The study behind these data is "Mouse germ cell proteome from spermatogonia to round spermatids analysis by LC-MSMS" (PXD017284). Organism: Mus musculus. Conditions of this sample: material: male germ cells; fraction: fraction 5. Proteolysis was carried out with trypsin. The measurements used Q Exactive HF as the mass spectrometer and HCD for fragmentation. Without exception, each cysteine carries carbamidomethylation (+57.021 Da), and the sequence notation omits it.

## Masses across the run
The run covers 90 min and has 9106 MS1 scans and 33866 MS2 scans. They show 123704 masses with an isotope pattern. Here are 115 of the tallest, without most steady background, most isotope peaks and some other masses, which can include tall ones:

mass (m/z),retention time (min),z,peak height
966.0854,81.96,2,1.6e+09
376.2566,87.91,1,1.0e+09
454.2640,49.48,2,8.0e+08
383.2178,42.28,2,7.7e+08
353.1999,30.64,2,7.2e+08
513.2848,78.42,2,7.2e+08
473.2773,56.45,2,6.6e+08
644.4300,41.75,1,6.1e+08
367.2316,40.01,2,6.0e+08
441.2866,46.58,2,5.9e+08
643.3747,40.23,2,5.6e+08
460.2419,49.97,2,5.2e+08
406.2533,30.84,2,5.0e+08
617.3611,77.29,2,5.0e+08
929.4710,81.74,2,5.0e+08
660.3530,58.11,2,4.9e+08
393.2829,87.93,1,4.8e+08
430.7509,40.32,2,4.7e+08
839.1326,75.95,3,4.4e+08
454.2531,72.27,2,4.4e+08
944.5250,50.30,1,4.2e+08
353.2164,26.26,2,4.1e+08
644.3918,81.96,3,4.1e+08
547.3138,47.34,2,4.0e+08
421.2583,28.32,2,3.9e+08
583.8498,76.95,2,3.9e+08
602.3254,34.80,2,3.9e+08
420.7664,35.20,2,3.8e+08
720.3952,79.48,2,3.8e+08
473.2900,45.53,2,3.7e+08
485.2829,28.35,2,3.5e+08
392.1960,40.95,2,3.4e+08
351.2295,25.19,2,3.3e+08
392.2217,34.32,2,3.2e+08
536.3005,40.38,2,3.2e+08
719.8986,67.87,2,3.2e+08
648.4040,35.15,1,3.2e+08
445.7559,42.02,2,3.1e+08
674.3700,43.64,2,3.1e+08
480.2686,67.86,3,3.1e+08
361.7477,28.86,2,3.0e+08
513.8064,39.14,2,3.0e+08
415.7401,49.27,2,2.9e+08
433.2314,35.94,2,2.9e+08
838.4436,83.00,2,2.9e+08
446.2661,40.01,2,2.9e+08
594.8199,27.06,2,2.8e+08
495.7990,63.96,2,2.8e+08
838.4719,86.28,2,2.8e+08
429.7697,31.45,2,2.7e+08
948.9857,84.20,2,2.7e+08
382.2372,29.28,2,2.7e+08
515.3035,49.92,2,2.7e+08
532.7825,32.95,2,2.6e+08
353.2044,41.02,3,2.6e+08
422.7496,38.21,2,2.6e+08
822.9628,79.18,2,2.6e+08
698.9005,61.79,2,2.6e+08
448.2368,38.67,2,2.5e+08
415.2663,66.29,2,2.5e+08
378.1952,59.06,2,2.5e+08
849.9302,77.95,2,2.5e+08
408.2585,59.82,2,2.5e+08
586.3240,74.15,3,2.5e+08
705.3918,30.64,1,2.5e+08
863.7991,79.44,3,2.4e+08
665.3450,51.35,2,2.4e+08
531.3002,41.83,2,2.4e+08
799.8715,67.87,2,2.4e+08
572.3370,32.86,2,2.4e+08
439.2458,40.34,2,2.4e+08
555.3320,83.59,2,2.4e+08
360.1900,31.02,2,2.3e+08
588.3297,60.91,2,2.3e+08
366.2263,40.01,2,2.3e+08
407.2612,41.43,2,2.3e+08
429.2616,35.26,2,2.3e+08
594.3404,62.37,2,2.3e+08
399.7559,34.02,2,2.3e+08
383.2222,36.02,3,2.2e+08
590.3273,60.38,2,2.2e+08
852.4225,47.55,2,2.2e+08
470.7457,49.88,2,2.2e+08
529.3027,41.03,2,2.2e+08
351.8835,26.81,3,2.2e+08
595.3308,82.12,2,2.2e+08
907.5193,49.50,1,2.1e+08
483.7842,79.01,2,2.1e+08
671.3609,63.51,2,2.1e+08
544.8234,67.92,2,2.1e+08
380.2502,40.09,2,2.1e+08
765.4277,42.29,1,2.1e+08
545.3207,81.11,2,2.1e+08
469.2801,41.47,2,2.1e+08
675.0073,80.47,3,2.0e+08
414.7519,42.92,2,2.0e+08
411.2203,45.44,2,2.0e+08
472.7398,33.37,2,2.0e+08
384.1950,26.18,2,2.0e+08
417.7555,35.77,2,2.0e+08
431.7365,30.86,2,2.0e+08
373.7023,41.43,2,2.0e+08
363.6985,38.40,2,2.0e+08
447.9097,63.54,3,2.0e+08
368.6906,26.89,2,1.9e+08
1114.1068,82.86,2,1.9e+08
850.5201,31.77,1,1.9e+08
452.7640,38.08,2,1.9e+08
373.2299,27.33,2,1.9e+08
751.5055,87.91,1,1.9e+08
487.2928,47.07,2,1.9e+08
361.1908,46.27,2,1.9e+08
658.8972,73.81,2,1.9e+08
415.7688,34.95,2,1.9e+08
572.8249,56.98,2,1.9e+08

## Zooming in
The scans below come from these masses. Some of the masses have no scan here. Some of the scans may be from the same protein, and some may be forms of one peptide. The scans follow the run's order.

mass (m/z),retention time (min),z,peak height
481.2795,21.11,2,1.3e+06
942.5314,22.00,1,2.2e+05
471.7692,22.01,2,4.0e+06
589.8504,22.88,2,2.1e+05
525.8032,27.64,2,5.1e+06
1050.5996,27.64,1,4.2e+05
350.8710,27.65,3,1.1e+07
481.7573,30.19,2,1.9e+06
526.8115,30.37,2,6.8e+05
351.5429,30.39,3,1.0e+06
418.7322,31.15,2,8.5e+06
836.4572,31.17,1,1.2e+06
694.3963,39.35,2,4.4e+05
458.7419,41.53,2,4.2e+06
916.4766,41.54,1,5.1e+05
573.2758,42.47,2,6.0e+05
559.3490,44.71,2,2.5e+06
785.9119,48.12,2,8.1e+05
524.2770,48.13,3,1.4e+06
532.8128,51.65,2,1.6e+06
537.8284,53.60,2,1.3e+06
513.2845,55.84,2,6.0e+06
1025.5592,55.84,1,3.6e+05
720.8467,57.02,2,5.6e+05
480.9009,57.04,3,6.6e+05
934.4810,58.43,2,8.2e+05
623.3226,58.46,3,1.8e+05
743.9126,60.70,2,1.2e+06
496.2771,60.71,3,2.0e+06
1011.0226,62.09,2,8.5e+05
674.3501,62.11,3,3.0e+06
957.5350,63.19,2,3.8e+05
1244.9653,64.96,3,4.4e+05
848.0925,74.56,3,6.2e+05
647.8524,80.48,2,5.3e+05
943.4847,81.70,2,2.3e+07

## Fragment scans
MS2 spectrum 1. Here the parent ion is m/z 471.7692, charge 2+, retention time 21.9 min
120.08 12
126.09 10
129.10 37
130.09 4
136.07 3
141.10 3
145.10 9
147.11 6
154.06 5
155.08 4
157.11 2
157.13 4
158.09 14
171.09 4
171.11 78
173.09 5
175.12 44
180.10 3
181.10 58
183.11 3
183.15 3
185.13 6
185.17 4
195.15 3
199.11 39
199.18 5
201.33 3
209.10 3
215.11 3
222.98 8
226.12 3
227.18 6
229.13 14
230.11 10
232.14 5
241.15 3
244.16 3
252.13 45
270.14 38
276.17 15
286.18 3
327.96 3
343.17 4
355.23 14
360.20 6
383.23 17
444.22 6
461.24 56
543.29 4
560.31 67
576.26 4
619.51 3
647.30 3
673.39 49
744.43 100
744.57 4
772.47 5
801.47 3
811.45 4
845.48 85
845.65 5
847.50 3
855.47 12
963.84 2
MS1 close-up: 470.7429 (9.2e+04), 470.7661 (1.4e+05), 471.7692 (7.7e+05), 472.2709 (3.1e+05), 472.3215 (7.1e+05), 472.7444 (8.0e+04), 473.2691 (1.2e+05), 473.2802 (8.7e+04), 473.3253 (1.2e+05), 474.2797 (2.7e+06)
Best match: PTALVTQGR
Confidence: 0.99
Protein: Mediator of DNA damage checkpoint protein 1 (Mdc1, Q5PSV9)
Peaks accounted for:
120.08 12 none
126.09 10 none
129.10 37 none
130.09 4 none
136.07 3 none
141.10 3 none
145.10 9 int. TA-CO
147.11 6 none
154.06 5 none
155.08 4 int. TA-H2O
157.11 2 y1-H2O
157.13 4 int. AL-CO
158.09 14 y1-NH3
171.09 4 none
171.11 78 a2
173.09 5 int. TA
175.12 44 y1
180.10 3 none
181.10 58 b2-H2O
183.11 3 none
183.15 3 none
185.13 6 int. AL
185.17 4 none
195.15 3 none
199.11 39 b2
199.18 5 none
201.33 3 none
209.10 3 none
215.11 3 y2-NH3
222.98 8 none
226.12 3 none
227.18 6 none
229.13 14 none
230.11 10 int. TQ
232.14 5 y2
241.15 3 none
244.16 3 none
252.13 45 b3-H2O
270.14 38 b3
276.17 15 none
286.18 3 none
327.96 3 none
343.17 4 y3-NH3
355.23 14 a4
360.20 6 y3
383.23 17 b4
444.22 6 y4-NH3
461.24 56 y4
543.29 4 y5-NH3
560.31 67 y5
576.26 4 none
619.51 3 none
647.30 3 none
673.39 49 y6
744.43 100 y7
744.57 4 none
772.47 5 none
801.47 3 none
811.45 4 none
845.48 85 y8
845.65 5 none
847.50 3 none
855.47 12 none
963.84 2 none

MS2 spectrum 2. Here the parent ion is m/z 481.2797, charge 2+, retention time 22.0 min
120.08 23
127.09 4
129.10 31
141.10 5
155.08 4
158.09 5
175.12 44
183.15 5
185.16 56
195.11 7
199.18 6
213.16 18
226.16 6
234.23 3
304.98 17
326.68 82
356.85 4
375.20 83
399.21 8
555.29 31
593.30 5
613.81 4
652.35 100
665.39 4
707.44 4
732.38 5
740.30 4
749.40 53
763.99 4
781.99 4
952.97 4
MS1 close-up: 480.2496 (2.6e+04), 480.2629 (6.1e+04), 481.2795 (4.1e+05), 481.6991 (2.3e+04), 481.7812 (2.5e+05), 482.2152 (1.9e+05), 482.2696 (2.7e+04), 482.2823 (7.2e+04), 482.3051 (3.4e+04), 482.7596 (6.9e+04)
Best match: VLPPGVSHR
Confidence: 0.99
Protein: Mediator of DNA damage checkpoint protein 1 (Mdc1, Q5PSV9)
Peaks accounted for:
120.08 23 none
127.09 4 int. PG-CO
129.10 31 none
141.10 5 none
155.08 4 int. PG
158.09 5 y1-NH3
175.12 44 y1
183.15 5 none
185.16 56 a2
195.11 7 int. PP
199.18 6 none
213.16 18 b2
226.16 6 none
234.23 3 none
304.98 17 none
326.68 82 y6^2+
356.85 4 none
375.20 83 y7^2+
399.21 8 y3
555.29 31 y5
593.30 5 none
613.81 4 none
652.35 100 y6
665.39 4 none
707.44 4 none
732.38 5 none
740.30 4 none
749.40 53 y7
763.99 4 none
781.99 4 none
952.97 4 none

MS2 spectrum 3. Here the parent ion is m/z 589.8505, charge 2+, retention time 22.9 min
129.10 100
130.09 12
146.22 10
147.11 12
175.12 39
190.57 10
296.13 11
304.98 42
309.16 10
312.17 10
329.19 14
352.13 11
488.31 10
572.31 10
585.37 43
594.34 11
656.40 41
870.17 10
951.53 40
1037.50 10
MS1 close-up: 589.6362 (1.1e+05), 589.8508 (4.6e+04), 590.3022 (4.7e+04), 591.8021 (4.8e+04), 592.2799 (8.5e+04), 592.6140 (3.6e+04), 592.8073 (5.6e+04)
Best match: KVASHAPSLLR
Confidence: 0.90
Protein: BH3-interacting domain death agonist (Bid, P70444)
Peaks accounted for:
129.10 100 none
130.09 12 none
146.22 10 none
147.11 12 none
175.12 39 y1
190.57 10 none
296.13 11 none
304.98 42 none
309.16 10 none
312.17 10 none
329.19 14 none
352.13 11 none
488.31 10 y4
572.31 10 none
585.37 43 y5
594.34 11 none
656.40 41 y6
870.17 10 none
951.53 40 y9
1037.50 10 none

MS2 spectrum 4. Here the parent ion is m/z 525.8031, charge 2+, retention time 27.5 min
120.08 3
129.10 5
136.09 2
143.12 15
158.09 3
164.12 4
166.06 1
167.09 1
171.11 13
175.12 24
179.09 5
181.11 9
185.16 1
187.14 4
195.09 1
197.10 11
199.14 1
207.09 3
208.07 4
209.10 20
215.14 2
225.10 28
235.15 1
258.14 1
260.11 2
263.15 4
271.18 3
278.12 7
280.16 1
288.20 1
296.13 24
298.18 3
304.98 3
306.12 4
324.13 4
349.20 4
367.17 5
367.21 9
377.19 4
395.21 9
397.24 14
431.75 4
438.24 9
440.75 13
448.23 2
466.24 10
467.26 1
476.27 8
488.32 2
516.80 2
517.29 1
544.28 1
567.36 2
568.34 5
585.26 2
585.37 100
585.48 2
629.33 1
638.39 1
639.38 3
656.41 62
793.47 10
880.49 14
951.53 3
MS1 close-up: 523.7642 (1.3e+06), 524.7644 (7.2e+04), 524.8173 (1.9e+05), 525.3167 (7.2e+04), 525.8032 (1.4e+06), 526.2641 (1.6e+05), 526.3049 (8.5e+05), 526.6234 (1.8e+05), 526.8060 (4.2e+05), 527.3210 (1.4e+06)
Relative to scan 3, the neutral mass is about 128.09 Da lighter. The peaks in common include that scan's y1, y4, y5, y6 and y9.
Best match: VASHAPSLLR
Confidence: 0.99
Protein: BH3-interacting domain death agonist (Bid, P70444)
Peaks accounted for:
120.08 3 none
129.10 5 none
136.09 2 none
143.12 15 a2
158.09 3 y1-NH3
164.12 4 none
166.06 1 none
167.09 1 none
171.11 13 b2
175.12 24 y1
179.09 5 none
181.11 9 int. HA-CO
185.16 1 none
187.14 4 none
195.09 1 none
197.10 11 int. SH-CO
199.14 1 none
207.09 3 int. SH-H2O
208.07 4 none
209.10 20 int. HA
215.14 2 none
225.10 28 int. SH
235.15 1 none
258.14 1 b3
260.11 2 none
263.15 4 none
271.18 3 y2-NH3
278.12 7 int. ASH-H2O
280.16 1 int. PSL-H2O
288.20 1 y2
296.13 24 int. ASH
298.18 3 int. PSL
304.98 3 none
306.12 4 none
324.13 4 none
349.20 4 none
367.17 5 int. ASHA
367.21 9 none
377.19 4 b4-H2O
395.21 9 b4
397.24 14 y7^2+
431.75 4 y8-H2O^2+
438.24 9 a5
440.75 13 y8^2+
448.23 2 b5-H2O
466.24 10 b5
467.26 1 y9-H2O^2+
476.27 8 y9^2+
488.32 2 y4
516.80 2 precursor-H2O^2+
517.29 1 precursor-NH3^2+
544.28 1 none
567.36 2 y5-H2O
568.34 5 y5-NH3
585.26 2 none
585.37 100 y5
585.48 2 none
629.33 1 none
638.39 1 y6-H2O
639.38 3 y6-NH3
656.41 62 y6
793.47 10 y7
880.49 14 y8
951.53 3 y9

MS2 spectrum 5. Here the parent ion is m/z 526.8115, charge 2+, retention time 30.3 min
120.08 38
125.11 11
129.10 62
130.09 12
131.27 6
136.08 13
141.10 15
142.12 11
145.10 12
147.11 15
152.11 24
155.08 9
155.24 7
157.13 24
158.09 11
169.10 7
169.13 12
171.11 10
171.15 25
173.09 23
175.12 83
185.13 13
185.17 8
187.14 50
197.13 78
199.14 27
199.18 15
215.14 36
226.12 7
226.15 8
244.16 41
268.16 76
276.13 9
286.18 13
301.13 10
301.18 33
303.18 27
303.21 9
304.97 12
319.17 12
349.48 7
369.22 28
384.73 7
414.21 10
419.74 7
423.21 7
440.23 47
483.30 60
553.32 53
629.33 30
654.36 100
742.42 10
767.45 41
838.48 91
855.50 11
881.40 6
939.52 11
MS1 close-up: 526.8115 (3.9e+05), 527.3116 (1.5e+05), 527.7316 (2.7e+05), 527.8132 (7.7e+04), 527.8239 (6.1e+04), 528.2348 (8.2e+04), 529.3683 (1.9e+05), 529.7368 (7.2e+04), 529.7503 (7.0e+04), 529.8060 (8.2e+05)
Best match: LTALTLHQR
Confidence: 0.99
Protein: Zinc finger protein 449 (Zfp449, Q8CB76)
Peaks accounted for:
120.08 38 none
125.11 11 none
129.10 62 none
130.09 12 none
131.27 6 none
136.08 13 none
141.10 15 none
142.12 11 none
145.10 12 int. TA-CO
147.11 15 none
152.11 24 none
155.08 9 int. TA-H2O
155.24 7 none
157.13 24 int. AL-CO
158.09 11 y1-NH3
169.10 7 none
169.13 12 none
171.11 10 none
171.15 25 none
173.09 23 int. TA
175.12 83 y1
185.13 13 int. AL
185.17 8 none
187.14 50 a2
197.13 78 b2-H2O
199.14 27 none
199.18 15 none
215.14 36 b2
226.12 7 none
226.15 8 none
244.16 41 none
268.16 76 b3-H2O
276.13 9 none
286.18 13 b3
301.13 10 none
301.18 33 none
303.18 27 y2
303.21 9 none
304.97 12 none
319.17 12 y5-NH3^2+
349.48 7 none
369.22 28 none
384.73 7 none
414.21 10 none
419.74 7 y7^2+
423.21 7 y3-NH3
440.23 47 y3
483.30 60 none
553.32 53 y4
629.33 30 none
654.36 100 y5
742.42 10 none
767.45 41 y6
838.48 91 y7
855.50 11 none
881.40 6 none
939.52 11 y8

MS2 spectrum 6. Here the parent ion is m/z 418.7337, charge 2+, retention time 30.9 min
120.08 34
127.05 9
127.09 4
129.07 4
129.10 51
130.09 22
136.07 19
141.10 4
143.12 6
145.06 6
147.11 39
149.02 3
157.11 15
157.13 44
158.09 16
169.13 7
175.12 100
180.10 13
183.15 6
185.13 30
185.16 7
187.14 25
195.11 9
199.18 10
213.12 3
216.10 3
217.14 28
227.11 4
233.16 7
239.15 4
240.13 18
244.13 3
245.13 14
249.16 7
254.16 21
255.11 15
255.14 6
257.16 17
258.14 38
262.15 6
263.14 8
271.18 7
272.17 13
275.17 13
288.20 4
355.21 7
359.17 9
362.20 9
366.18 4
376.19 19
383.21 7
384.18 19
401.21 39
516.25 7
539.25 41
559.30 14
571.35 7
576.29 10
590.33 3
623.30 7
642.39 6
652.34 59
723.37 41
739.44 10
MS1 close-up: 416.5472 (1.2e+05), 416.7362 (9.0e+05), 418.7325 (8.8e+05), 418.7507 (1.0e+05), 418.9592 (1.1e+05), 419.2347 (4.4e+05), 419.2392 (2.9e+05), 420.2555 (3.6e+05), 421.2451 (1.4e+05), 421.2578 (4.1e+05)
Best match: LALYNSR
Confidence: 0.99
Protein: Speckle targeted PIP5K1A-regulated poly(A) polymerase (Tut1, Q8R3F9)
Peaks accounted for:
120.08 34 none
127.05 9 none
127.09 4 none
129.07 4 none
129.10 51 none
130.09 22 none
136.07 19 imm(Y)
141.10 4 none
143.12 6 none
145.06 6 none
147.11 39 none
149.02 3 none
157.11 15 y1-H2O
157.13 44 a2
158.09 16 y1-NH3
169.13 7 none
175.12 100 y1
180.10 13 none
183.15 6 none
185.13 30 b2
185.16 7 none
187.14 25 none
195.11 9 none
199.18 10 none
213.12 3 none
216.10 3 none
217.14 28 none
227.11 4 none
233.16 7 none
239.15 4 none
240.13 18 none
244.13 3 none
245.13 14 none
249.16 7 none
254.16 21 none
255.11 15 none
255.14 6 none
257.16 17 none
258.14 38 none
262.15 6 y2
263.14 8 none
271.18 7 none
272.17 13 none
275.17 13 none
288.20 4 none
355.21 7 none
359.17 9 y3-NH3
362.20 9 none
366.18 4 none
376.19 19 y3
383.21 7 none
384.18 19 none
401.21 39 none
516.25 7 none
539.25 41 y4
559.30 14 none
571.35 7 none
576.29 10 none
590.33 3 none
623.30 7 none
642.39 6 none
652.34 59 y5
723.37 41 y6
739.44 10 none

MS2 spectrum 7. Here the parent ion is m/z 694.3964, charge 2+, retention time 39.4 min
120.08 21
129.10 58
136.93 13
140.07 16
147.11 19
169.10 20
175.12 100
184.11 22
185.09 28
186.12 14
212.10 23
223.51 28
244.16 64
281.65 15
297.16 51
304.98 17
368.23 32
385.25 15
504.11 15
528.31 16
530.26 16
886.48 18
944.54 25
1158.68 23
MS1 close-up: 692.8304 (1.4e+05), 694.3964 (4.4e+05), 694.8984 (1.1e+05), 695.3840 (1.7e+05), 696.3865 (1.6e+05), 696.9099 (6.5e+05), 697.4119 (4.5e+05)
Best match: unknown

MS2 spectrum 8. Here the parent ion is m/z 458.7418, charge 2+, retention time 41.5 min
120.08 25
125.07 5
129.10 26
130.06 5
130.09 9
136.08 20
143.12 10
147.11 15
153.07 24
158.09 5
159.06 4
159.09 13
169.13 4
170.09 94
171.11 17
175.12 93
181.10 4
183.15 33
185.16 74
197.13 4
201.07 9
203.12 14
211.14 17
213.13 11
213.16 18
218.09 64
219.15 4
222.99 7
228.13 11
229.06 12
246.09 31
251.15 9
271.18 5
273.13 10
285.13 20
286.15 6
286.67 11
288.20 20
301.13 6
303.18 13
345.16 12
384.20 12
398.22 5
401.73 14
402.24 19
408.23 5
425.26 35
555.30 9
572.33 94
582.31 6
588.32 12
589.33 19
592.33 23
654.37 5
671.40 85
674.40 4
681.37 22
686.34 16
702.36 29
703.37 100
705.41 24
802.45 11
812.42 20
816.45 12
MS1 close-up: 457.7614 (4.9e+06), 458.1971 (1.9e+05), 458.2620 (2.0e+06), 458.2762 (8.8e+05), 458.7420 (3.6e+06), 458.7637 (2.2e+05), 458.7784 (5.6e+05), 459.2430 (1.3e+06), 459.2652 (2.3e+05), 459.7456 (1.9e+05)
Best match: NMVFHLR
Confidence: 0.99
Protein: Protein Daple (Ccdc88c, Q6VGS5)
Peaks accounted for:
120.08 25 imm(F)
125.07 5 none
129.10 26 none
130.06 5 none
130.09 9 none
136.08 20 none
143.12 10 none
147.11 15 none
153.07 24 none
158.09 5 y1-NH3
159.06 4 none
159.09 13 none
169.13 4 none
170.09 94 none
171.11 17 none
175.12 93 y1
181.10 4 none
183.15 33 none
185.16 74 none
197.13 4 none
201.07 9 none
203.12 14 none
211.14 17 none
213.13 11 none
213.16 18 none
218.09 64 a2
219.15 4 none
222.99 7 none
228.13 11 none
229.06 12 b2-NH3
246.09 31 b2
251.15 9 none
271.18 5 y2-NH3
273.13 10 none
285.13 20 none
286.15 6 none
286.67 11 y4^2+
288.20 20 y2
301.13 6 none
303.18 13 none
345.16 12 b3
384.20 12 int. VFH
398.22 5 int. FHL
401.73 14 none
402.24 19 none
408.23 5 y3-NH3
425.26 35 y3
555.30 9 y4-NH3
572.33 94 y4
582.31 6 none
588.32 12 none
589.33 19 none
592.33 23 none
654.37 5 y5-NH3
671.40 85 y5
674.40 4 none
681.37 22 none
686.34 16 none
702.36 29 none
703.37 100 none
705.41 24 none
802.45 11 none
812.42 20 none
816.45 12 none

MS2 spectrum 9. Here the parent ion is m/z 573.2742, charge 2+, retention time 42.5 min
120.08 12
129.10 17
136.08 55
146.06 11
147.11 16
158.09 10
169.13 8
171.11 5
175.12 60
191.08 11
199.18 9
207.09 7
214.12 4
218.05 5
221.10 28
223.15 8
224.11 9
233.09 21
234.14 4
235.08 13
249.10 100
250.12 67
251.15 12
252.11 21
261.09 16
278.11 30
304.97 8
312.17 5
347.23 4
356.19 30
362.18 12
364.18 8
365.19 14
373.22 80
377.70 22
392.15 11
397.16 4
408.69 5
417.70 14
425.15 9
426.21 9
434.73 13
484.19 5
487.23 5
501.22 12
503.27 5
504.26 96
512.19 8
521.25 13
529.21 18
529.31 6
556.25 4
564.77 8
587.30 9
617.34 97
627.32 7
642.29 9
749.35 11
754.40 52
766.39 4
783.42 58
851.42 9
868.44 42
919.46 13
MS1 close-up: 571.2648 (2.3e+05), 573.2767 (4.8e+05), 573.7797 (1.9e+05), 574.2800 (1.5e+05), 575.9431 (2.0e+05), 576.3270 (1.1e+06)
Best match: NYNHLMPTR
Confidence: 0.99
Protein: Large ribosomal subunit protein eL27 (Rpl27, P61358)
Peaks accounted for:
120.08 12 none
129.10 17 none
136.08 55 imm(Y)
146.06 11 none
147.11 16 none
158.09 10 y1-NH3
169.13 8 none
171.11 5 none
175.12 60 y1
191.08 11 none
199.18 9 none
207.09 7 none
214.12 4 none
218.05 5 none
221.10 28 none
223.15 8 int. HL-CO
224.11 9 int. NH-CO
233.09 21 none
234.14 4 none
235.08 13 none
249.10 100 none
250.12 67 a2
251.15 12 int. HL
252.11 21 int. NH
261.09 16 b2-NH3
278.11 30 b2
304.97 8 none
312.17 5 none
347.23 4 none
356.19 30 y3-NH3
362.18 12 none
364.18 8 none
365.19 14 int. NHL
373.22 80 y3
377.70 22 y6^2+
392.15 11 b3
397.16 4 none
408.69 5 none
417.70 14 none
425.15 9 none
426.21 9 y7-NH3^2+
434.73 13 y7^2+
484.19 5 none
487.23 5 y4-NH3
501.22 12 a4
503.27 5 none
504.26 96 y4
512.19 8 b4-NH3
521.25 13 none
529.21 18 b4
529.31 6 none
556.25 4 none
564.77 8 none
587.30 9 none
617.34 97 y5
627.32 7 none
642.29 9 b5
749.35 11 none
754.40 52 y6
766.39 4 none
783.42 58 none
851.42 9 y7-NH3
868.44 42 y7
919.46 13 none

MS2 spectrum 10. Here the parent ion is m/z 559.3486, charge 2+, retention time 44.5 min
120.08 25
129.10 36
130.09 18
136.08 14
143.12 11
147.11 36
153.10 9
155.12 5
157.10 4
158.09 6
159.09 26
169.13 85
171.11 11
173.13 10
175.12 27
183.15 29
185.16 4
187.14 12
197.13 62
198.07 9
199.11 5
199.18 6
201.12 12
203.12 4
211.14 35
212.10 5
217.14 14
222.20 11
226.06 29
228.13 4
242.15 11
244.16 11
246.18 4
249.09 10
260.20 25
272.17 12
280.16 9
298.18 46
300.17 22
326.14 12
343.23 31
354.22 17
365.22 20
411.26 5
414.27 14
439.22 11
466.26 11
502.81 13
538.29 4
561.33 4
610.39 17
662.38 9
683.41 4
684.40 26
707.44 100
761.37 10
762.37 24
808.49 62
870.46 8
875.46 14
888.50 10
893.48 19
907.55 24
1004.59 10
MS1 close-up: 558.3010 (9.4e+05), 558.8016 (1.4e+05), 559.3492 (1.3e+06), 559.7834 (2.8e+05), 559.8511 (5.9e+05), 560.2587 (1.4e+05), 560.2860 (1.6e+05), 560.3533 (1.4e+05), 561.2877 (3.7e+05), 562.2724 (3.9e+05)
Best match: IPVTPPVAPVK
Confidence: 0.99
Protein: Mediator of DNA damage checkpoint protein 1 (Mdc1, Q5PSV9)
Peaks accounted for:
120.08 25 none
129.10 36 y1-H2O
130.09 18 y1-NH3
136.08 14 none
143.12 11 none
147.11 36 y1
153.10 9 none
155.12 5 none
157.10 4 none
158.09 6 none
159.09 26 none
169.13 85 none
171.11 11 none
173.13 10 none
175.12 27 none
183.15 29 a2
185.16 4 none
187.14 12 none
197.13 62 none
198.07 9 none
199.11 5 none
199.18 6 none
201.12 12 none
203.12 4 none
211.14 35 b2
212.10 5 none
217.14 14 none
222.20 11 none
226.06 29 none
228.13 4 none
242.15 11 none
244.16 11 none
246.18 4 y2
249.09 10 none
260.20 25 none
272.17 12 none
280.16 9 int. PVT-H2O
298.18 46 int. PVT
300.17 22 none
326.14 12 none
343.23 31 y3
354.22 17 y7^2+
365.22 20 int. PPVA
411.26 5 b4
414.27 14 y4
439.22 11 none
466.26 11 none
502.81 13 y10^2+
538.29 4 none
561.33 4 none
610.39 17 y6
662.38 9 none
683.41 4 none
684.40 26 none
707.44 100 y7
761.37 10 none
762.37 24 none
808.49 62 y8
870.46 8 none
875.46 14 none
888.50 10 none
893.48 19 none
907.55 24 y9
1004.59 10 none

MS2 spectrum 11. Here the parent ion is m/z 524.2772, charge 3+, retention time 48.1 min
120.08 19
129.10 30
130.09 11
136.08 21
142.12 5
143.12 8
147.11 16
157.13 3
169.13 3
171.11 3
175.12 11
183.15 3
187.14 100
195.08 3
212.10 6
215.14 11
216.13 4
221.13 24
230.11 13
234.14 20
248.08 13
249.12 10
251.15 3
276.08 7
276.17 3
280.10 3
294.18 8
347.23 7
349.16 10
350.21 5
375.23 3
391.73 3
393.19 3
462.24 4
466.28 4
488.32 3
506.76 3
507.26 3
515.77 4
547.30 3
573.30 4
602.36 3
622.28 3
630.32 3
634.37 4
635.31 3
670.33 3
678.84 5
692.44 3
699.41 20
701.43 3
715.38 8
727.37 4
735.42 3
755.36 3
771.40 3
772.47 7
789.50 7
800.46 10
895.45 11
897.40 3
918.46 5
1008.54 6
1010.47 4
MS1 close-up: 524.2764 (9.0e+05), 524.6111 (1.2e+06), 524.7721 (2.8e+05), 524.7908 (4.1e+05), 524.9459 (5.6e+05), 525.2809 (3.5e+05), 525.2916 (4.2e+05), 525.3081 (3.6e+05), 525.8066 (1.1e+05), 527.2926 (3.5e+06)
Best match: TLPNHLCTSSLLSK
Confidence: 0.99
Protein: E3 ubiquitin-protein ligase listerin (Ltn1, Q6A009)
Peaks accounted for:
120.08 19 none
129.10 30 y1-H2O
130.09 11 y1-NH3
136.08 21 none
142.12 5 none
143.12 8 none
147.11 16 y1
157.13 3 none
169.13 3 none
171.11 3 none
175.12 11 none
183.15 3 none
187.14 100 a2
195.08 3 none
212.10 6 none
215.14 11 b2
216.13 4 y2-H2O
221.13 24 none
230.11 13 none
234.14 20 y2
248.08 13 none
249.12 10 none
251.15 3 none
276.08 7 none
276.17 3 none
280.10 3 none
294.18 8 b3-H2O
347.23 7 y3
349.16 10 int. PNH
350.21 5 none
375.23 3 none
391.73 3 none
393.19 3 none
462.24 4 int. LPNH
466.28 4 none
488.32 3 none
506.76 3 none
507.26 3 none
515.77 4 none
547.30 3 none
573.30 4 y10^2+
602.36 3 none
622.28 3 none
630.32 3 y11^2+
634.37 4 y6
635.31 3 none
670.33 3 y12-NH3^2+
678.84 5 y12^2+
692.44 3 none
699.41 20 none
701.43 3 none
715.38 8 none
727.37 4 none
735.42 3 y7
755.36 3 none
771.40 3 none
772.47 7 none
789.50 7 none
800.46 10 none
895.45 11 y8
897.40 3 none
918.46 5 none
1008.54 6 y9
1010.47 4 none

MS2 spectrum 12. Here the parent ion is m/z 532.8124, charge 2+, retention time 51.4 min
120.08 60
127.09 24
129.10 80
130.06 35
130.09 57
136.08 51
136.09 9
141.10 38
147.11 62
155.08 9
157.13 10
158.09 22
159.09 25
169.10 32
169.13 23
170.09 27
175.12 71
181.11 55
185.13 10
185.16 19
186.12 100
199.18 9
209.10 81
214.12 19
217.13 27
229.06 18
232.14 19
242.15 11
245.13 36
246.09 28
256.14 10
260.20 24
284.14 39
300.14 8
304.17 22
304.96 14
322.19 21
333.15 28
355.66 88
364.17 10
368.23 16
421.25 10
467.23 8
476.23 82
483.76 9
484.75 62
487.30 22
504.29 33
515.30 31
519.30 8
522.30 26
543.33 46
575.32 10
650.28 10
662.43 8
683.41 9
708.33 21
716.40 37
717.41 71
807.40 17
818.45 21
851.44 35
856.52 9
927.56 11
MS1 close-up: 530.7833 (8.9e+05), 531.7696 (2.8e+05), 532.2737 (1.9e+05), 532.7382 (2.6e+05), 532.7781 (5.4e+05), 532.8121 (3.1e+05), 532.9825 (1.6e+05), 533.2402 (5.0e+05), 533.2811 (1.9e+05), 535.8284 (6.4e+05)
Best match: HALVTPWLK
Confidence: 0.99
Protein: E3 ubiquitin-protein ligase listerin (Ltn1, Q6A009)
Peaks accounted for:
120.08 60 none
127.09 24 none
129.10 80 y1-H2O
130.06 35 none
130.09 57 y1-NH3
136.08 51 none
136.09 9 none
141.10 38 none
147.11 62 y1
155.08 9 none
157.13 10 none
158.09 22 none
159.09 25 imm(W)
169.10 32 none
169.13 23 none
170.09 27 none
175.12 71 none
181.11 55 a2
185.13 10 none
185.16 19 none
186.12 100 none
199.18 9 none
209.10 81 b2
214.12 19 none
217.13 27 none
229.06 18 none
232.14 19 none
242.15 11 none
245.13 36 none
246.09 28 none
256.14 10 none
260.20 24 y2
284.14 39 none
300.14 8 none
304.17 22 b3-H2O
304.96 14 none
322.19 21 b3
333.15 28 none
355.66 88 none
364.17 10 none
368.23 16 none
421.25 10 b4
467.23 8 none
476.23 82 none
483.76 9 none
484.75 62 none
487.30 22 none
504.29 33 b5-H2O
515.30 31 none
519.30 8 none
522.30 26 b5
543.33 46 y4
575.32 10 none
650.28 10 none
662.43 8 none
683.41 9 none
708.33 21 none
716.40 37 none
717.41 71 none
807.40 17 none
818.45 21 none
851.44 35 none
856.52 9 y7
927.56 11 y8

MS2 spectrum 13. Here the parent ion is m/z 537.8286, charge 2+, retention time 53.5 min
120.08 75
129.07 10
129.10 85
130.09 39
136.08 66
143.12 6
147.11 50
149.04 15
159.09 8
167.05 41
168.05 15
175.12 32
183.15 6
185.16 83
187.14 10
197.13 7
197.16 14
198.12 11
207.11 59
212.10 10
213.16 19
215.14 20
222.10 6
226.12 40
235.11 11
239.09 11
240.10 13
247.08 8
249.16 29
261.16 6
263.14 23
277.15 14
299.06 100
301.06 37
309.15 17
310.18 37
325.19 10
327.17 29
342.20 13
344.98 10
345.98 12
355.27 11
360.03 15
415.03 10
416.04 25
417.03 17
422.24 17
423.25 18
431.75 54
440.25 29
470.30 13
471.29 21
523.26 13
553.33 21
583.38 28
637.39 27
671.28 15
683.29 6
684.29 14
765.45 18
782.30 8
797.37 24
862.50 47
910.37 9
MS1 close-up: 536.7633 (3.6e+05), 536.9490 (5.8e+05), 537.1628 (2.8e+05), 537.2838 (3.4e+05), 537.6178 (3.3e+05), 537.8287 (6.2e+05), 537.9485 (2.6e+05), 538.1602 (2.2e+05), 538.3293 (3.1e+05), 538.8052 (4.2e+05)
Best match: VLPQTILYK
Confidence: 0.99
Protein: E3 ubiquitin-protein ligase RNF216 (Rnf216, P58283)
Peaks accounted for:
120.08 75 none
129.07 10 none
129.10 85 y1-H2O
130.09 39 y1-NH3
136.08 66 imm(Y)
143.12 6 none
147.11 50 y1
149.04 15 none
159.09 8 none
167.05 41 none
168.05 15 none
175.12 32 none
183.15 6 none
185.16 83 a2
187.14 10 none
197.13 7 none
197.16 14 none
198.12 11 none
207.11 59 none
212.10 10 none
213.16 19 b2
215.14 20 none
222.10 6 none
226.12 40 none
235.11 11 none
239.09 11 none
240.10 13 none
247.08 8 none
249.16 29 none
261.16 6 none
263.14 23 none
277.15 14 none
299.06 100 none
301.06 37 none
309.15 17 int. PQT-H2O
310.18 37 y2
325.19 10 none
327.17 29 int. PQT
342.20 13 none
344.98 10 none
345.98 12 none
355.27 11 none
360.03 15 none
415.03 10 none
416.04 25 none
417.03 17 none
422.24 17 none
423.25 18 y3
431.75 54 y7^2+
440.25 29 int. LPQT
470.30 13 none
471.29 21 none
523.26 13 none
553.33 21 int. PQTIL
583.38 28 none
637.39 27 y5
671.28 15 none
683.29 6 none
684.29 14 none
765.45 18 y6
782.30 8 none
797.37 24 none
862.50 47 y7
910.37 9 none

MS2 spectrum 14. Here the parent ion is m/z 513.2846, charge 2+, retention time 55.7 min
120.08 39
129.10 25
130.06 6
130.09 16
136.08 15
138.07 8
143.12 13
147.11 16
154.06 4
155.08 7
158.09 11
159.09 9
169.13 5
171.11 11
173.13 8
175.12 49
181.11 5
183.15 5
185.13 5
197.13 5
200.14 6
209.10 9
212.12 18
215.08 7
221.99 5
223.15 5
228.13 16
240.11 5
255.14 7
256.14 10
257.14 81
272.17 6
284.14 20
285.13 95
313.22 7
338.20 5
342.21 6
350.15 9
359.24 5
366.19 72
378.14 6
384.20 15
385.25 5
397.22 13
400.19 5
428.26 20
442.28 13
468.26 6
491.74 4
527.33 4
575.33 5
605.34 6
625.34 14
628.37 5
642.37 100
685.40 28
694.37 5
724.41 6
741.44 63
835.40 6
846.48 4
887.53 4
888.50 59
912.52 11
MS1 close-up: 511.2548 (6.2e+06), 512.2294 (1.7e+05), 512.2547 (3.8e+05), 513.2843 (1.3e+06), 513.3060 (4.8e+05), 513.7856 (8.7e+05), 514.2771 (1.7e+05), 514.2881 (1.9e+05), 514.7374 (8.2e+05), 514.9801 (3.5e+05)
Best match: HFVPWLAR
Confidence: 0.98
Protein: Large ribosomal subunit protein mL37 (Mrpl37, Q921S7)
Peaks accounted for:
120.08 39 imm(F)
129.10 25 none
130.06 6 none
130.09 16 none
136.08 15 none
138.07 8 none
143.12 13 none
147.11 16 none
154.06 4 none
155.08 7 none
158.09 11 y1-NH3
159.09 9 imm(W)
169.13 5 int. VP-CO
171.11 11 none
173.13 8 none
175.12 49 y1
181.11 5 none
183.15 5 none
185.13 5 int. LA
197.13 5 int. VP
200.14 6 none
209.10 9 none
212.12 18 none
215.08 7 none
221.99 5 none
223.15 5 none
228.13 16 none
240.11 5 none
255.14 7 none
256.14 10 int. PW-CO
257.14 81 a2
272.17 6 none
284.14 20 int. PW
285.13 95 b2
313.22 7 none
338.20 5 none
342.21 6 y3-NH3
350.15 9 none
359.24 5 y3
366.19 72 b3-H2O
378.14 6 none
384.20 15 b3
385.25 5 none
397.22 13 int. PWL
400.19 5 none
428.26 20 none
442.28 13 none
468.26 6 int. PWLA
491.74 4 none
527.33 4 none
575.33 5 none
605.34 6 none
625.34 14 y5-NH3
628.37 5 none
642.37 100 y5
685.40 28 none
694.37 5 none
724.41 6 y6-NH3
741.44 63 y6
835.40 6 none
846.48 4 none
887.53 4 none
888.50 59 y7
912.52 11 none

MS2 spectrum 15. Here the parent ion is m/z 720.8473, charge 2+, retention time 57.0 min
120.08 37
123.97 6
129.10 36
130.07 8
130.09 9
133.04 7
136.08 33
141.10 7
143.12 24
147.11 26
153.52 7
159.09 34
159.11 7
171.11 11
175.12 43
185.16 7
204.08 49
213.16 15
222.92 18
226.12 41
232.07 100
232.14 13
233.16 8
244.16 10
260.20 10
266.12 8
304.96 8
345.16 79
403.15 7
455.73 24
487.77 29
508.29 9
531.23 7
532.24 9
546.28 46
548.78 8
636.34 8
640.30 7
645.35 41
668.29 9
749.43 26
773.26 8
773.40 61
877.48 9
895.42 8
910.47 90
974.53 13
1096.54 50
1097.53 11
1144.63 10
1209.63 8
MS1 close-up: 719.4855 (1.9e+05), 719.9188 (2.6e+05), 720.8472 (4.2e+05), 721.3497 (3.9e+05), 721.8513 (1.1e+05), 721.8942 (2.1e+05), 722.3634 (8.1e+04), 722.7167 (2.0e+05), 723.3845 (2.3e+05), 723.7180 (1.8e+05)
Best match: CALWHQVWQGR
Confidence: 0.99
Protein: Speckle targeted PIP5K1A-regulated poly(A) polymerase (Tut1, Q8R3F9)
Peaks accounted for:
120.08 37 none
123.97 6 none
129.10 36 none
130.07 8 none
130.09 9 none
133.04 7 a1
136.08 33 none
141.10 7 none
143.12 24 none
147.11 26 none
153.52 7 none
159.09 34 imm(W)
159.11 7 none
171.11 11 none
175.12 43 y1
185.16 7 none
204.08 49 a2
213.16 15 none
222.92 18 none
226.12 41 none
232.07 100 b2
232.14 13 y2
233.16 8 none
244.16 10 none
260.20 10 none
266.12 8 int. HQ
304.96 8 none
345.16 79 b3
403.15 7 none
455.73 24 y7^2+
487.77 29 none
508.29 9 none
531.23 7 b4
532.24 9 b8-H2O^2+
546.28 46 y4
548.78 8 y8^2+
636.34 8 none
640.30 7 a5
645.35 41 y5
668.29 9 b5
749.43 26 none
773.26 8 none
773.40 61 y6
877.48 9 none
895.42 8 b7
910.47 90 y7
974.53 13 none
1096.54 50 y8
1097.53 11 none
1144.63 10 none
1209.63 8 y9

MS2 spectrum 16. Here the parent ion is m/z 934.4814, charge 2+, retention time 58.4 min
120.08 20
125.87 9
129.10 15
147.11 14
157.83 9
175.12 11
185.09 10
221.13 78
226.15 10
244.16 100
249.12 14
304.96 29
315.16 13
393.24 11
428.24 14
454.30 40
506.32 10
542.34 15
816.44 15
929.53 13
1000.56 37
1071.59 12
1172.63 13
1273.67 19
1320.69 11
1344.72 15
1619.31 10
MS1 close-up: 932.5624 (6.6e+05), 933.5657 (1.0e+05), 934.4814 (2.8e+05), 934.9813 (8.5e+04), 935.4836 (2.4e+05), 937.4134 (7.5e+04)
Best match: TFSTSATTAALSSSTPIPK
Confidence: 0.99
Protein: Protein Daple (Ccdc88c, Q6VGS5)
Peaks accounted for:
120.08 20 imm(F)
125.87 9 none
129.10 15 y1-H2O
147.11 14 y1
157.83 9 none
175.12 11 none
185.09 10 none
221.13 78 a2
226.15 10 y2-H2O
244.16 100 y2
249.12 14 b2
304.96 29 none
315.16 13 none
393.24 11 none
428.24 14 none
454.30 40 y4
506.32 10 none
542.34 15 none
816.44 15 y8
929.53 13 y9
1000.56 37 y10
1071.59 12 y11
1172.63 13 y12
1273.67 19 y13
1320.69 11 none
1344.72 15 y14
1619.31 10 none

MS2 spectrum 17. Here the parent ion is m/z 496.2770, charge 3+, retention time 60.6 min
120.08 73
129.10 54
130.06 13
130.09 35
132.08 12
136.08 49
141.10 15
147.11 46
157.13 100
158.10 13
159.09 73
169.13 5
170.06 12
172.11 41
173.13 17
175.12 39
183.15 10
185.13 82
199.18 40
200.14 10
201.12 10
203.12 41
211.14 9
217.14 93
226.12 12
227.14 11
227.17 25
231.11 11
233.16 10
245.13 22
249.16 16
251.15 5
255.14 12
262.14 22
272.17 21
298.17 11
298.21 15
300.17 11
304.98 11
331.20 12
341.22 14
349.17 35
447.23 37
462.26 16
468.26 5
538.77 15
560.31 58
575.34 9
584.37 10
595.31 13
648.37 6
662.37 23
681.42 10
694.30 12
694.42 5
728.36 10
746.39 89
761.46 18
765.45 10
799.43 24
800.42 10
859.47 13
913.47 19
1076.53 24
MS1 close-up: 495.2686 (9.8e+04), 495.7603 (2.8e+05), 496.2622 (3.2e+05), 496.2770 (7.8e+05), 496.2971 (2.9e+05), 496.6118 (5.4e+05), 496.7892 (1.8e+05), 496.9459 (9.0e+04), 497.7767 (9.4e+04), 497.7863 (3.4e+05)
Best match: IALLYNHSILSDK
Confidence: 0.99
Protein: Piwi-like protein 4 (Piwil4, Q8CGT6)
Peaks accounted for:
120.08 73 none
129.10 54 y1-H2O
130.06 13 none
130.09 35 y1-NH3
132.08 12 none
136.08 49 imm(Y)
141.10 15 none
147.11 46 y1
157.13 100 a2
158.10 13 none
159.09 73 none
169.13 5 none
170.06 12 none
172.11 41 none
173.13 17 none
175.12 39 none
183.15 10 none
185.13 82 b2
199.18 40 none
200.14 10 none
201.12 10 none
203.12 41 none
211.14 9 none
217.14 93 none
226.12 12 none
227.14 11 none
227.17 25 none
231.11 11 none
233.16 10 none
245.13 22 none
249.16 16 none
251.15 5 none
255.14 12 none
262.14 22 y2
272.17 21 none
298.17 11 none
298.21 15 b3
300.17 11 none
304.98 11 none
331.20 12 none
341.22 14 none
349.17 35 y3
447.23 37 none
462.26 16 y4
468.26 5 none
538.77 15 y9^2+
560.31 58 none
575.34 9 y5
584.37 10 none
595.31 13 y10^2+
648.37 6 none
662.37 23 y6
681.42 10 none
694.30 12 none
694.42 5 none
728.36 10 none
746.39 89 none
761.46 18 none
765.45 10 none
799.43 24 y7
800.42 10 none
859.47 13 none
913.47 19 y8
1076.53 24 y9

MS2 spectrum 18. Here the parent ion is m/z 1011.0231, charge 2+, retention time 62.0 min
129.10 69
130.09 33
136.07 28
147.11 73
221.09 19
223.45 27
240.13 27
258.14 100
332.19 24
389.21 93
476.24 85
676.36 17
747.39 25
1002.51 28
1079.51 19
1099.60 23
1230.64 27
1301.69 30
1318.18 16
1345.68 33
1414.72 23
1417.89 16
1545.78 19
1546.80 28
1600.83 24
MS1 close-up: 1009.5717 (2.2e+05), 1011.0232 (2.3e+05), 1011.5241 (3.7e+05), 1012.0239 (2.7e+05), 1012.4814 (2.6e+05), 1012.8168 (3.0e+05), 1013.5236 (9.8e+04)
Best match: YGISGELAMRPVASLSGGQK
Confidence: 0.99
Protein: ATP-binding cassette sub-family F member 3 (Abcf3, Q8K268)
Peaks accounted for:
129.10 69 y1-H2O
130.09 33 y1-NH3
136.07 28 imm(Y)
147.11 73 y1
221.09 19 b2
223.45 27 none
240.13 27 none
258.14 100 y2-NH3
332.19 24 y3
389.21 93 y4
476.24 85 y5
676.36 17 y7
747.39 25 y8
1002.51 28 precursor-NH3^2+
1079.51 19 none
1099.60 23 none
1230.64 27 y12
1301.69 30 y13
1318.18 16 none
1345.68 33 b13
1414.72 23 none
1417.89 16 none
1545.78 19 none
1546.80 28 none
1600.83 24 y16

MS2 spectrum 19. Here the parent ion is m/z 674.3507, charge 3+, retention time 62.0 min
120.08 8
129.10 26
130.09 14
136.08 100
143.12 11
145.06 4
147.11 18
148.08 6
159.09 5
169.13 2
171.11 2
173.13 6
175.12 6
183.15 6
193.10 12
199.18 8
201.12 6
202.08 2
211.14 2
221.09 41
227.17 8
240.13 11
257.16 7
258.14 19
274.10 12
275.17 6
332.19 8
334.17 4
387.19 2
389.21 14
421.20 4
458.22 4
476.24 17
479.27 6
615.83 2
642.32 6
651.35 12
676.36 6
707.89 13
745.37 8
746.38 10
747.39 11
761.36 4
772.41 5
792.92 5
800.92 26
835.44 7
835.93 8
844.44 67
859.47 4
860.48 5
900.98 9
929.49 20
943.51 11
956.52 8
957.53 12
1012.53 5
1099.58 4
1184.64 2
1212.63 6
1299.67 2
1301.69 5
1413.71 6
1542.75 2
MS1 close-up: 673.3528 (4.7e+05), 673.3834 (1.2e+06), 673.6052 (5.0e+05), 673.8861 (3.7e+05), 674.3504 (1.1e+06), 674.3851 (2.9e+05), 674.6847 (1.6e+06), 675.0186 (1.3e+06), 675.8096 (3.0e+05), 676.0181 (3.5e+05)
The same neutral mass as scan 18, in a different charge state and at about the same time. Recurring here: scan 18's b2, y1, y3, y4, y5, y7, y8 and y13.
Best match: YGISGELAMRPVASLSGGQK
Confidence: 0.99
Protein: ATP-binding cassette sub-family F member 3 (Abcf3, Q8K268)
Peaks accounted for:
120.08 8 none
129.10 26 y1-H2O
130.09 14 y1-NH3
136.08 100 imm(Y)
143.12 11 int. GI-CO
145.06 4 int. SG
147.11 18 y1
148.08 6 none
159.09 5 none
169.13 2 none
171.11 2 int. GI
173.13 6 int. IS-CO
175.12 6 none
183.15 6 none
193.10 12 a2
199.18 8 none
201.12 6 int. IS
202.08 2 int. SGG
211.14 2 none
221.09 41 b2
227.17 8 none
240.13 11 none
257.16 7 y2-H2O
258.14 19 y2-NH3
274.10 12 int. SGE
275.17 6 y2
332.19 8 y3
334.17 4 b3
387.19 2 int. ISGE
389.21 14 y4
421.20 4 b4
458.22 4 none
476.24 17 y5
479.27 6 none
615.83 2 y12^2+
642.32 6 none
651.35 12 y13^2+
676.36 6 y7
707.89 13 y14^2+
745.37 8 none
746.38 10 none
747.39 11 y8
761.36 4 none
772.41 5 y15^2+
792.92 5 none
800.92 26 y16^2+
835.44 7 y17-H2O^2+
835.93 8 y17-NH3^2+
844.44 67 y17^2+
859.47 4 none
860.48 5 none
900.98 9 y18^2+
929.49 20 y19^2+
943.51 11 y10
956.52 8 none
957.53 12 none
1012.53 5 none
1099.58 4 none
1184.64 2 none
1212.63 6 y12-H2O
1299.67 2 none
1301.69 5 y13
1413.71 6 none
1542.75 2 none

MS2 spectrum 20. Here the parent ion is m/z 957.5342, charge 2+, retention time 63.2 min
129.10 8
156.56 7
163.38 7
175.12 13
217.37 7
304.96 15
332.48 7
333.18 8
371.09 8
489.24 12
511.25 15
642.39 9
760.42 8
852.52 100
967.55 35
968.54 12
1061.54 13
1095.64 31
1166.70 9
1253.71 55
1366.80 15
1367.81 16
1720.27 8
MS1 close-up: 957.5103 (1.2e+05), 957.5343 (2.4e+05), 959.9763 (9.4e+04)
Best match: GTSSTILSAKDPLPVIASR with an M+1 precursor
Confidence: 0.99
Protein: Large ribosomal subunit protein mL37 (Mrpl37, Q921S7)
Peaks accounted for:
129.10 8 none
156.56 7 none
163.38 7 none
175.12 13 y1
217.37 7 none
304.96 15 none
332.48 7 none
333.18 8 y3
371.09 8 none
489.24 12 none
511.25 15 none
642.39 9 y6
760.42 8 none
852.52 100 y8
967.55 35 y9
968.54 12 none
1061.54 13 b11
1095.64 31 y10
1166.70 9 none
1253.71 55 y12
1366.80 15 y13
1367.81 16 y13 isotope
1720.27 8 none

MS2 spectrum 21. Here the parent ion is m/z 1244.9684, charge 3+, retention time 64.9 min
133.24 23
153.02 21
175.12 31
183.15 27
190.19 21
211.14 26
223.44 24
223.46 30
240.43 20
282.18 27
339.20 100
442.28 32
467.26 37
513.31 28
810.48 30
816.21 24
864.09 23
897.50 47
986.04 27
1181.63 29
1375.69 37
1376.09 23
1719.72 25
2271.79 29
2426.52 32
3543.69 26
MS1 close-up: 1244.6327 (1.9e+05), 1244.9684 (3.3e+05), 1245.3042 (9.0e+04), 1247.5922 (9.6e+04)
Best match: LAPLQQSATAPALATGCSSGSNPQIQHFSPTVAPAVR with an M+2 precursor
Confidence: 0.60
Runners-up: something else (0.40)
Protein: Protein Daple (Ccdc88c, Q6VGS5), if the peptide is right
Peaks accounted for:
133.24 23 none
153.02 21 none
175.12 31 y1
183.15 27 none
190.19 21 none
211.14 26 none
223.44 24 none
223.46 30 none
240.43 20 none
282.18 27 b3
339.20 100 int. PLQ
442.28 32 y4
467.26 37 int. PLQQ
513.31 28 y5
810.48 30 y8
816.21 24 none
864.09 23 none
897.50 47 y9
986.04 27 none
1181.63 29 y11
1375.69 37 y27^2+
1376.09 23 none
1719.72 25 none
2271.79 29 none
2426.52 32 none
3543.69 26 none

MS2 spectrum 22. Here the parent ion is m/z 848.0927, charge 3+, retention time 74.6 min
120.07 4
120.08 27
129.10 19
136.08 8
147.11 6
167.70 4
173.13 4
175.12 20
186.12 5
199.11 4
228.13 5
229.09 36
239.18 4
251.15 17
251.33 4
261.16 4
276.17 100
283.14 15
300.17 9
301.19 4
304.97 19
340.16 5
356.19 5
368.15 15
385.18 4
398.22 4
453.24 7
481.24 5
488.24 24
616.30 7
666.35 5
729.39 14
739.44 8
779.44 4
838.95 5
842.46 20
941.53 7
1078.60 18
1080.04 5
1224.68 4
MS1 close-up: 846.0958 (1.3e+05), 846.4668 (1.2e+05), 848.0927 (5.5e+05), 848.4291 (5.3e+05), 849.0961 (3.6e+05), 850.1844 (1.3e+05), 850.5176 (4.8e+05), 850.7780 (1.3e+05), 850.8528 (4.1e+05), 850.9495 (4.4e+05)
Best match: GGNVGINSFGFGGSNVHVILQPN(deam)TR
Confidence: 0.90
Protein: Fatty acid synthase (Fasn, P19096)
Peaks accounted for:
120.07 4 none
120.08 27 imm(F)
129.10 19 none
136.08 8 none
147.11 6 none
167.70 4 none
173.13 4 none
175.12 20 y1
186.12 5 none
199.11 4 none
228.13 5 int. IN
229.09 36 b3
239.18 4 none
251.15 17 none
251.33 4 none
261.16 4 none
276.17 100 y2
283.14 15 none
300.17 9 none
301.19 4 none
304.97 19 none
340.16 5 none
356.19 5 y6-H2O^2+
368.15 15 b5-NH3
385.18 4 b5
398.22 4 none
453.24 7 none
481.24 5 b6-NH3
488.24 24 y4
616.30 7 y5
666.35 5 none
729.39 14 y6
739.44 8 none
779.44 4 none
838.95 5 none
842.46 20 y7
941.53 7 y8
1078.60 18 y9
1080.04 5 none
1224.68 4 none

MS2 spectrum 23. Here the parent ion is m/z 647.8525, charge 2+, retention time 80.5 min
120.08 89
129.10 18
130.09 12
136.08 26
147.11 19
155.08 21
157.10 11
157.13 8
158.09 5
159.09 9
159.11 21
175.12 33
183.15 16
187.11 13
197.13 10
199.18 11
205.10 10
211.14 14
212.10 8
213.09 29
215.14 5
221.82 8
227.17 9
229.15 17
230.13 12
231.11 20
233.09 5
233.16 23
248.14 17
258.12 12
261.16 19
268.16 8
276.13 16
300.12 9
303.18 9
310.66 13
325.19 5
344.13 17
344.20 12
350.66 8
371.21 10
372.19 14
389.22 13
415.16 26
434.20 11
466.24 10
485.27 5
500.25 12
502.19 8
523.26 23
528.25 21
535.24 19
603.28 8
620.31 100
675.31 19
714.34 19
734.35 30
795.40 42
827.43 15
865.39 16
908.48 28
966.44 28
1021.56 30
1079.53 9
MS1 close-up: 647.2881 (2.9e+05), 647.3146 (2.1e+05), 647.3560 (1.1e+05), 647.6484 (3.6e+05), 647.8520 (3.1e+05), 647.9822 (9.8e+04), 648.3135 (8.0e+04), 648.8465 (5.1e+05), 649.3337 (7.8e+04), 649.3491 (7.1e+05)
Best match: LSGPLISDFFAK
Confidence: 0.70
Runners-up: something else (0.30)
Protein: Cyclin dependent kinase inhibitor 1C (Cdkn1c, A0A140LJ83), if the peptide is right
Peaks accounted for:
120.08 89 imm(F)
129.10 18 y1-H2O
130.09 12 y1-NH3
136.08 26 none
147.11 19 y1
155.08 21 none
157.10 11 none
157.13 8 none
158.09 5 none
159.09 9 none
159.11 21 none
175.12 33 none
183.15 16 none
187.11 13 none
197.13 10 none
199.18 11 none
205.10 10 none
211.14 14 none
212.10 8 none
213.09 29 none
215.14 5 none
221.82 8 none
227.17 9 none
229.15 17 none
230.13 12 none
231.11 20 none
233.09 5 none
233.16 23 none
248.14 17 none
258.12 12 none
261.16 19 none
268.16 8 none
276.13 16 none
300.12 9 none
303.18 9 none
310.66 13 none
325.19 5 none
344.13 17 none
344.20 12 none
350.66 8 none
371.21 10 none
372.19 14 none
389.22 13 none
415.16 26 none
434.20 11 none
466.24 10 none
485.27 5 none
500.25 12 none
502.19 8 none
523.26 23 none
528.25 21 none
535.24 19 none
603.28 8 none
620.31 100 none
675.31 19 none
714.34 19 y6
734.35 30 none
795.40 42 none
827.43 15 y7
865.39 16 none
908.48 28 none
966.44 28 none
1021.56 30 none
1079.53 9 none

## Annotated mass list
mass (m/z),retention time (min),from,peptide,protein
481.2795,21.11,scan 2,VLPPGVSHR,Mdc1
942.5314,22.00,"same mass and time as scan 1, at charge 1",PTALVTQGR,Mdc1
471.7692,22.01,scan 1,PTALVTQGR,Mdc1
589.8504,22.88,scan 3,KVASHAPSLLR,Bid
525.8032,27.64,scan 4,VASHAPSLLR,Bid
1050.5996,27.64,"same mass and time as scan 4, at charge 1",VASHAPSLLR,Bid
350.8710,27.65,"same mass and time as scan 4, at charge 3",VASHAPSLLR,Bid
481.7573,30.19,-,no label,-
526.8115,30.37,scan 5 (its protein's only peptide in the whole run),LTALTLHQR,Zfp449 (rests on one peptide)
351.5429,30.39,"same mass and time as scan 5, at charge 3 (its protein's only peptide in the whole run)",LTALTLHQR,Zfp449 (rests on one peptide)
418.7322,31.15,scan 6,LALYNSR,Tut1
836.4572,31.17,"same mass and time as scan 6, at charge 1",LALYNSR,Tut1
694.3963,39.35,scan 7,no label,-
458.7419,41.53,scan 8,NMVFHLR,Ccdc88c
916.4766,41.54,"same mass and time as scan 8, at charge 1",NMVFHLR,Ccdc88c
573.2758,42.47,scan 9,NYNHLMPTR,Rpl27
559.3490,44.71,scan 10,IPVTPPVAPVK,Mdc1
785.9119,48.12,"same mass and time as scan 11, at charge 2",TLPNHLCTSSLLSK,Ltn1
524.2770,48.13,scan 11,TLPNHLCTSSLLSK,Ltn1
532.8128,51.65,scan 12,HALVTPWLK,Ltn1
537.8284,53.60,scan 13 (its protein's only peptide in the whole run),VLPQTILYK,Rnf216 (rests on one peptide)
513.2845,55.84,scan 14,HFVPWLAR,Mrpl37
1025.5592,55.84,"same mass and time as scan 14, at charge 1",HFVPWLAR,Mrpl37
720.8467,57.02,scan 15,CALWHQVWQGR,Tut1
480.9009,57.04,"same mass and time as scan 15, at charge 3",CALWHQVWQGR,Tut1
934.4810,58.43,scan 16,TFSTSATTAALSSSTPIPK,Ccdc88c
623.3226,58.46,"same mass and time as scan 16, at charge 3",TFSTSATTAALSSSTPIPK,Ccdc88c
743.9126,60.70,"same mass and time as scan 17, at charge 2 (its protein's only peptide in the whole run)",IALLYNHSILSDK,Piwil4 (rests on one peptide)
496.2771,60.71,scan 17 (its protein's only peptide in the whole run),IALLYNHSILSDK,Piwil4 (rests on one peptide)
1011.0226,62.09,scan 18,YGISGELAMRPVASLSGGQK,Abcf3
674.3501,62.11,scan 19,YGISGELAMRPVASLSGGQK,Abcf3
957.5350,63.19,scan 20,GTSSTILSAKDPLPVIASR with an M+1 precursor,Mrpl37
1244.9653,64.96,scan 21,LAPLQQSATAPALATGCSSGSNPQIQHFSPTVAPAVR with an M+2 precursor (uncertain),"Ccdc88c, if the peptide is right"
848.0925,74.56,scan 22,GGNVGINSFGFGGSNVHVILQPN(deam)TR,Fasn
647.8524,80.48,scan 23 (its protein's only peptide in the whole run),LSGPLISDFFAK (uncertain),"Cdkn1c, if the peptide is right (rests on one peptide)"
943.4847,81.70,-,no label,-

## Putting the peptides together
- Scans 1, 2 and 10: 3 peptides of Mediator of DNA damage checkpoint protein 1 (Mdc1, Q5PSV9). These scans cover residues 106-114, 322-332 and 1314-1322 of its 1707 residues.
- Scans 3 and 4: 2 peptides of BH3-interacting domain death agonist (Bid, P70444). These scans cover residues 158-168 of its 195 residues.
- Scans 6 and 15: 2 peptides of Speckle targeted PIP5K1A-regulated poly(A) polymerase (Tut1, Q8R3F9). These scans cover residues 391-397 and 762-772 of its 869 residues.
- Scans 8 and 16: 2 peptides of Protein Daple (Ccdc88c, Q6VGS5). These scans cover residues 191-197 and 1510-1528 of its 2009 residues. Scan 21 may belong here too.
- Scans 11 and 12: 2 peptides of E3 ubiquitin-protein ligase listerin (Ltn1, Q6A009). These scans cover residues 729-737 and 992-1005 of its 1767 residues.
- Scans 14 and 20: 2 peptides of Large ribosomal subunit protein mL37 (Mrpl37, Q921S7). These scans cover residues 65-72 and 224-242 of its 423 residues.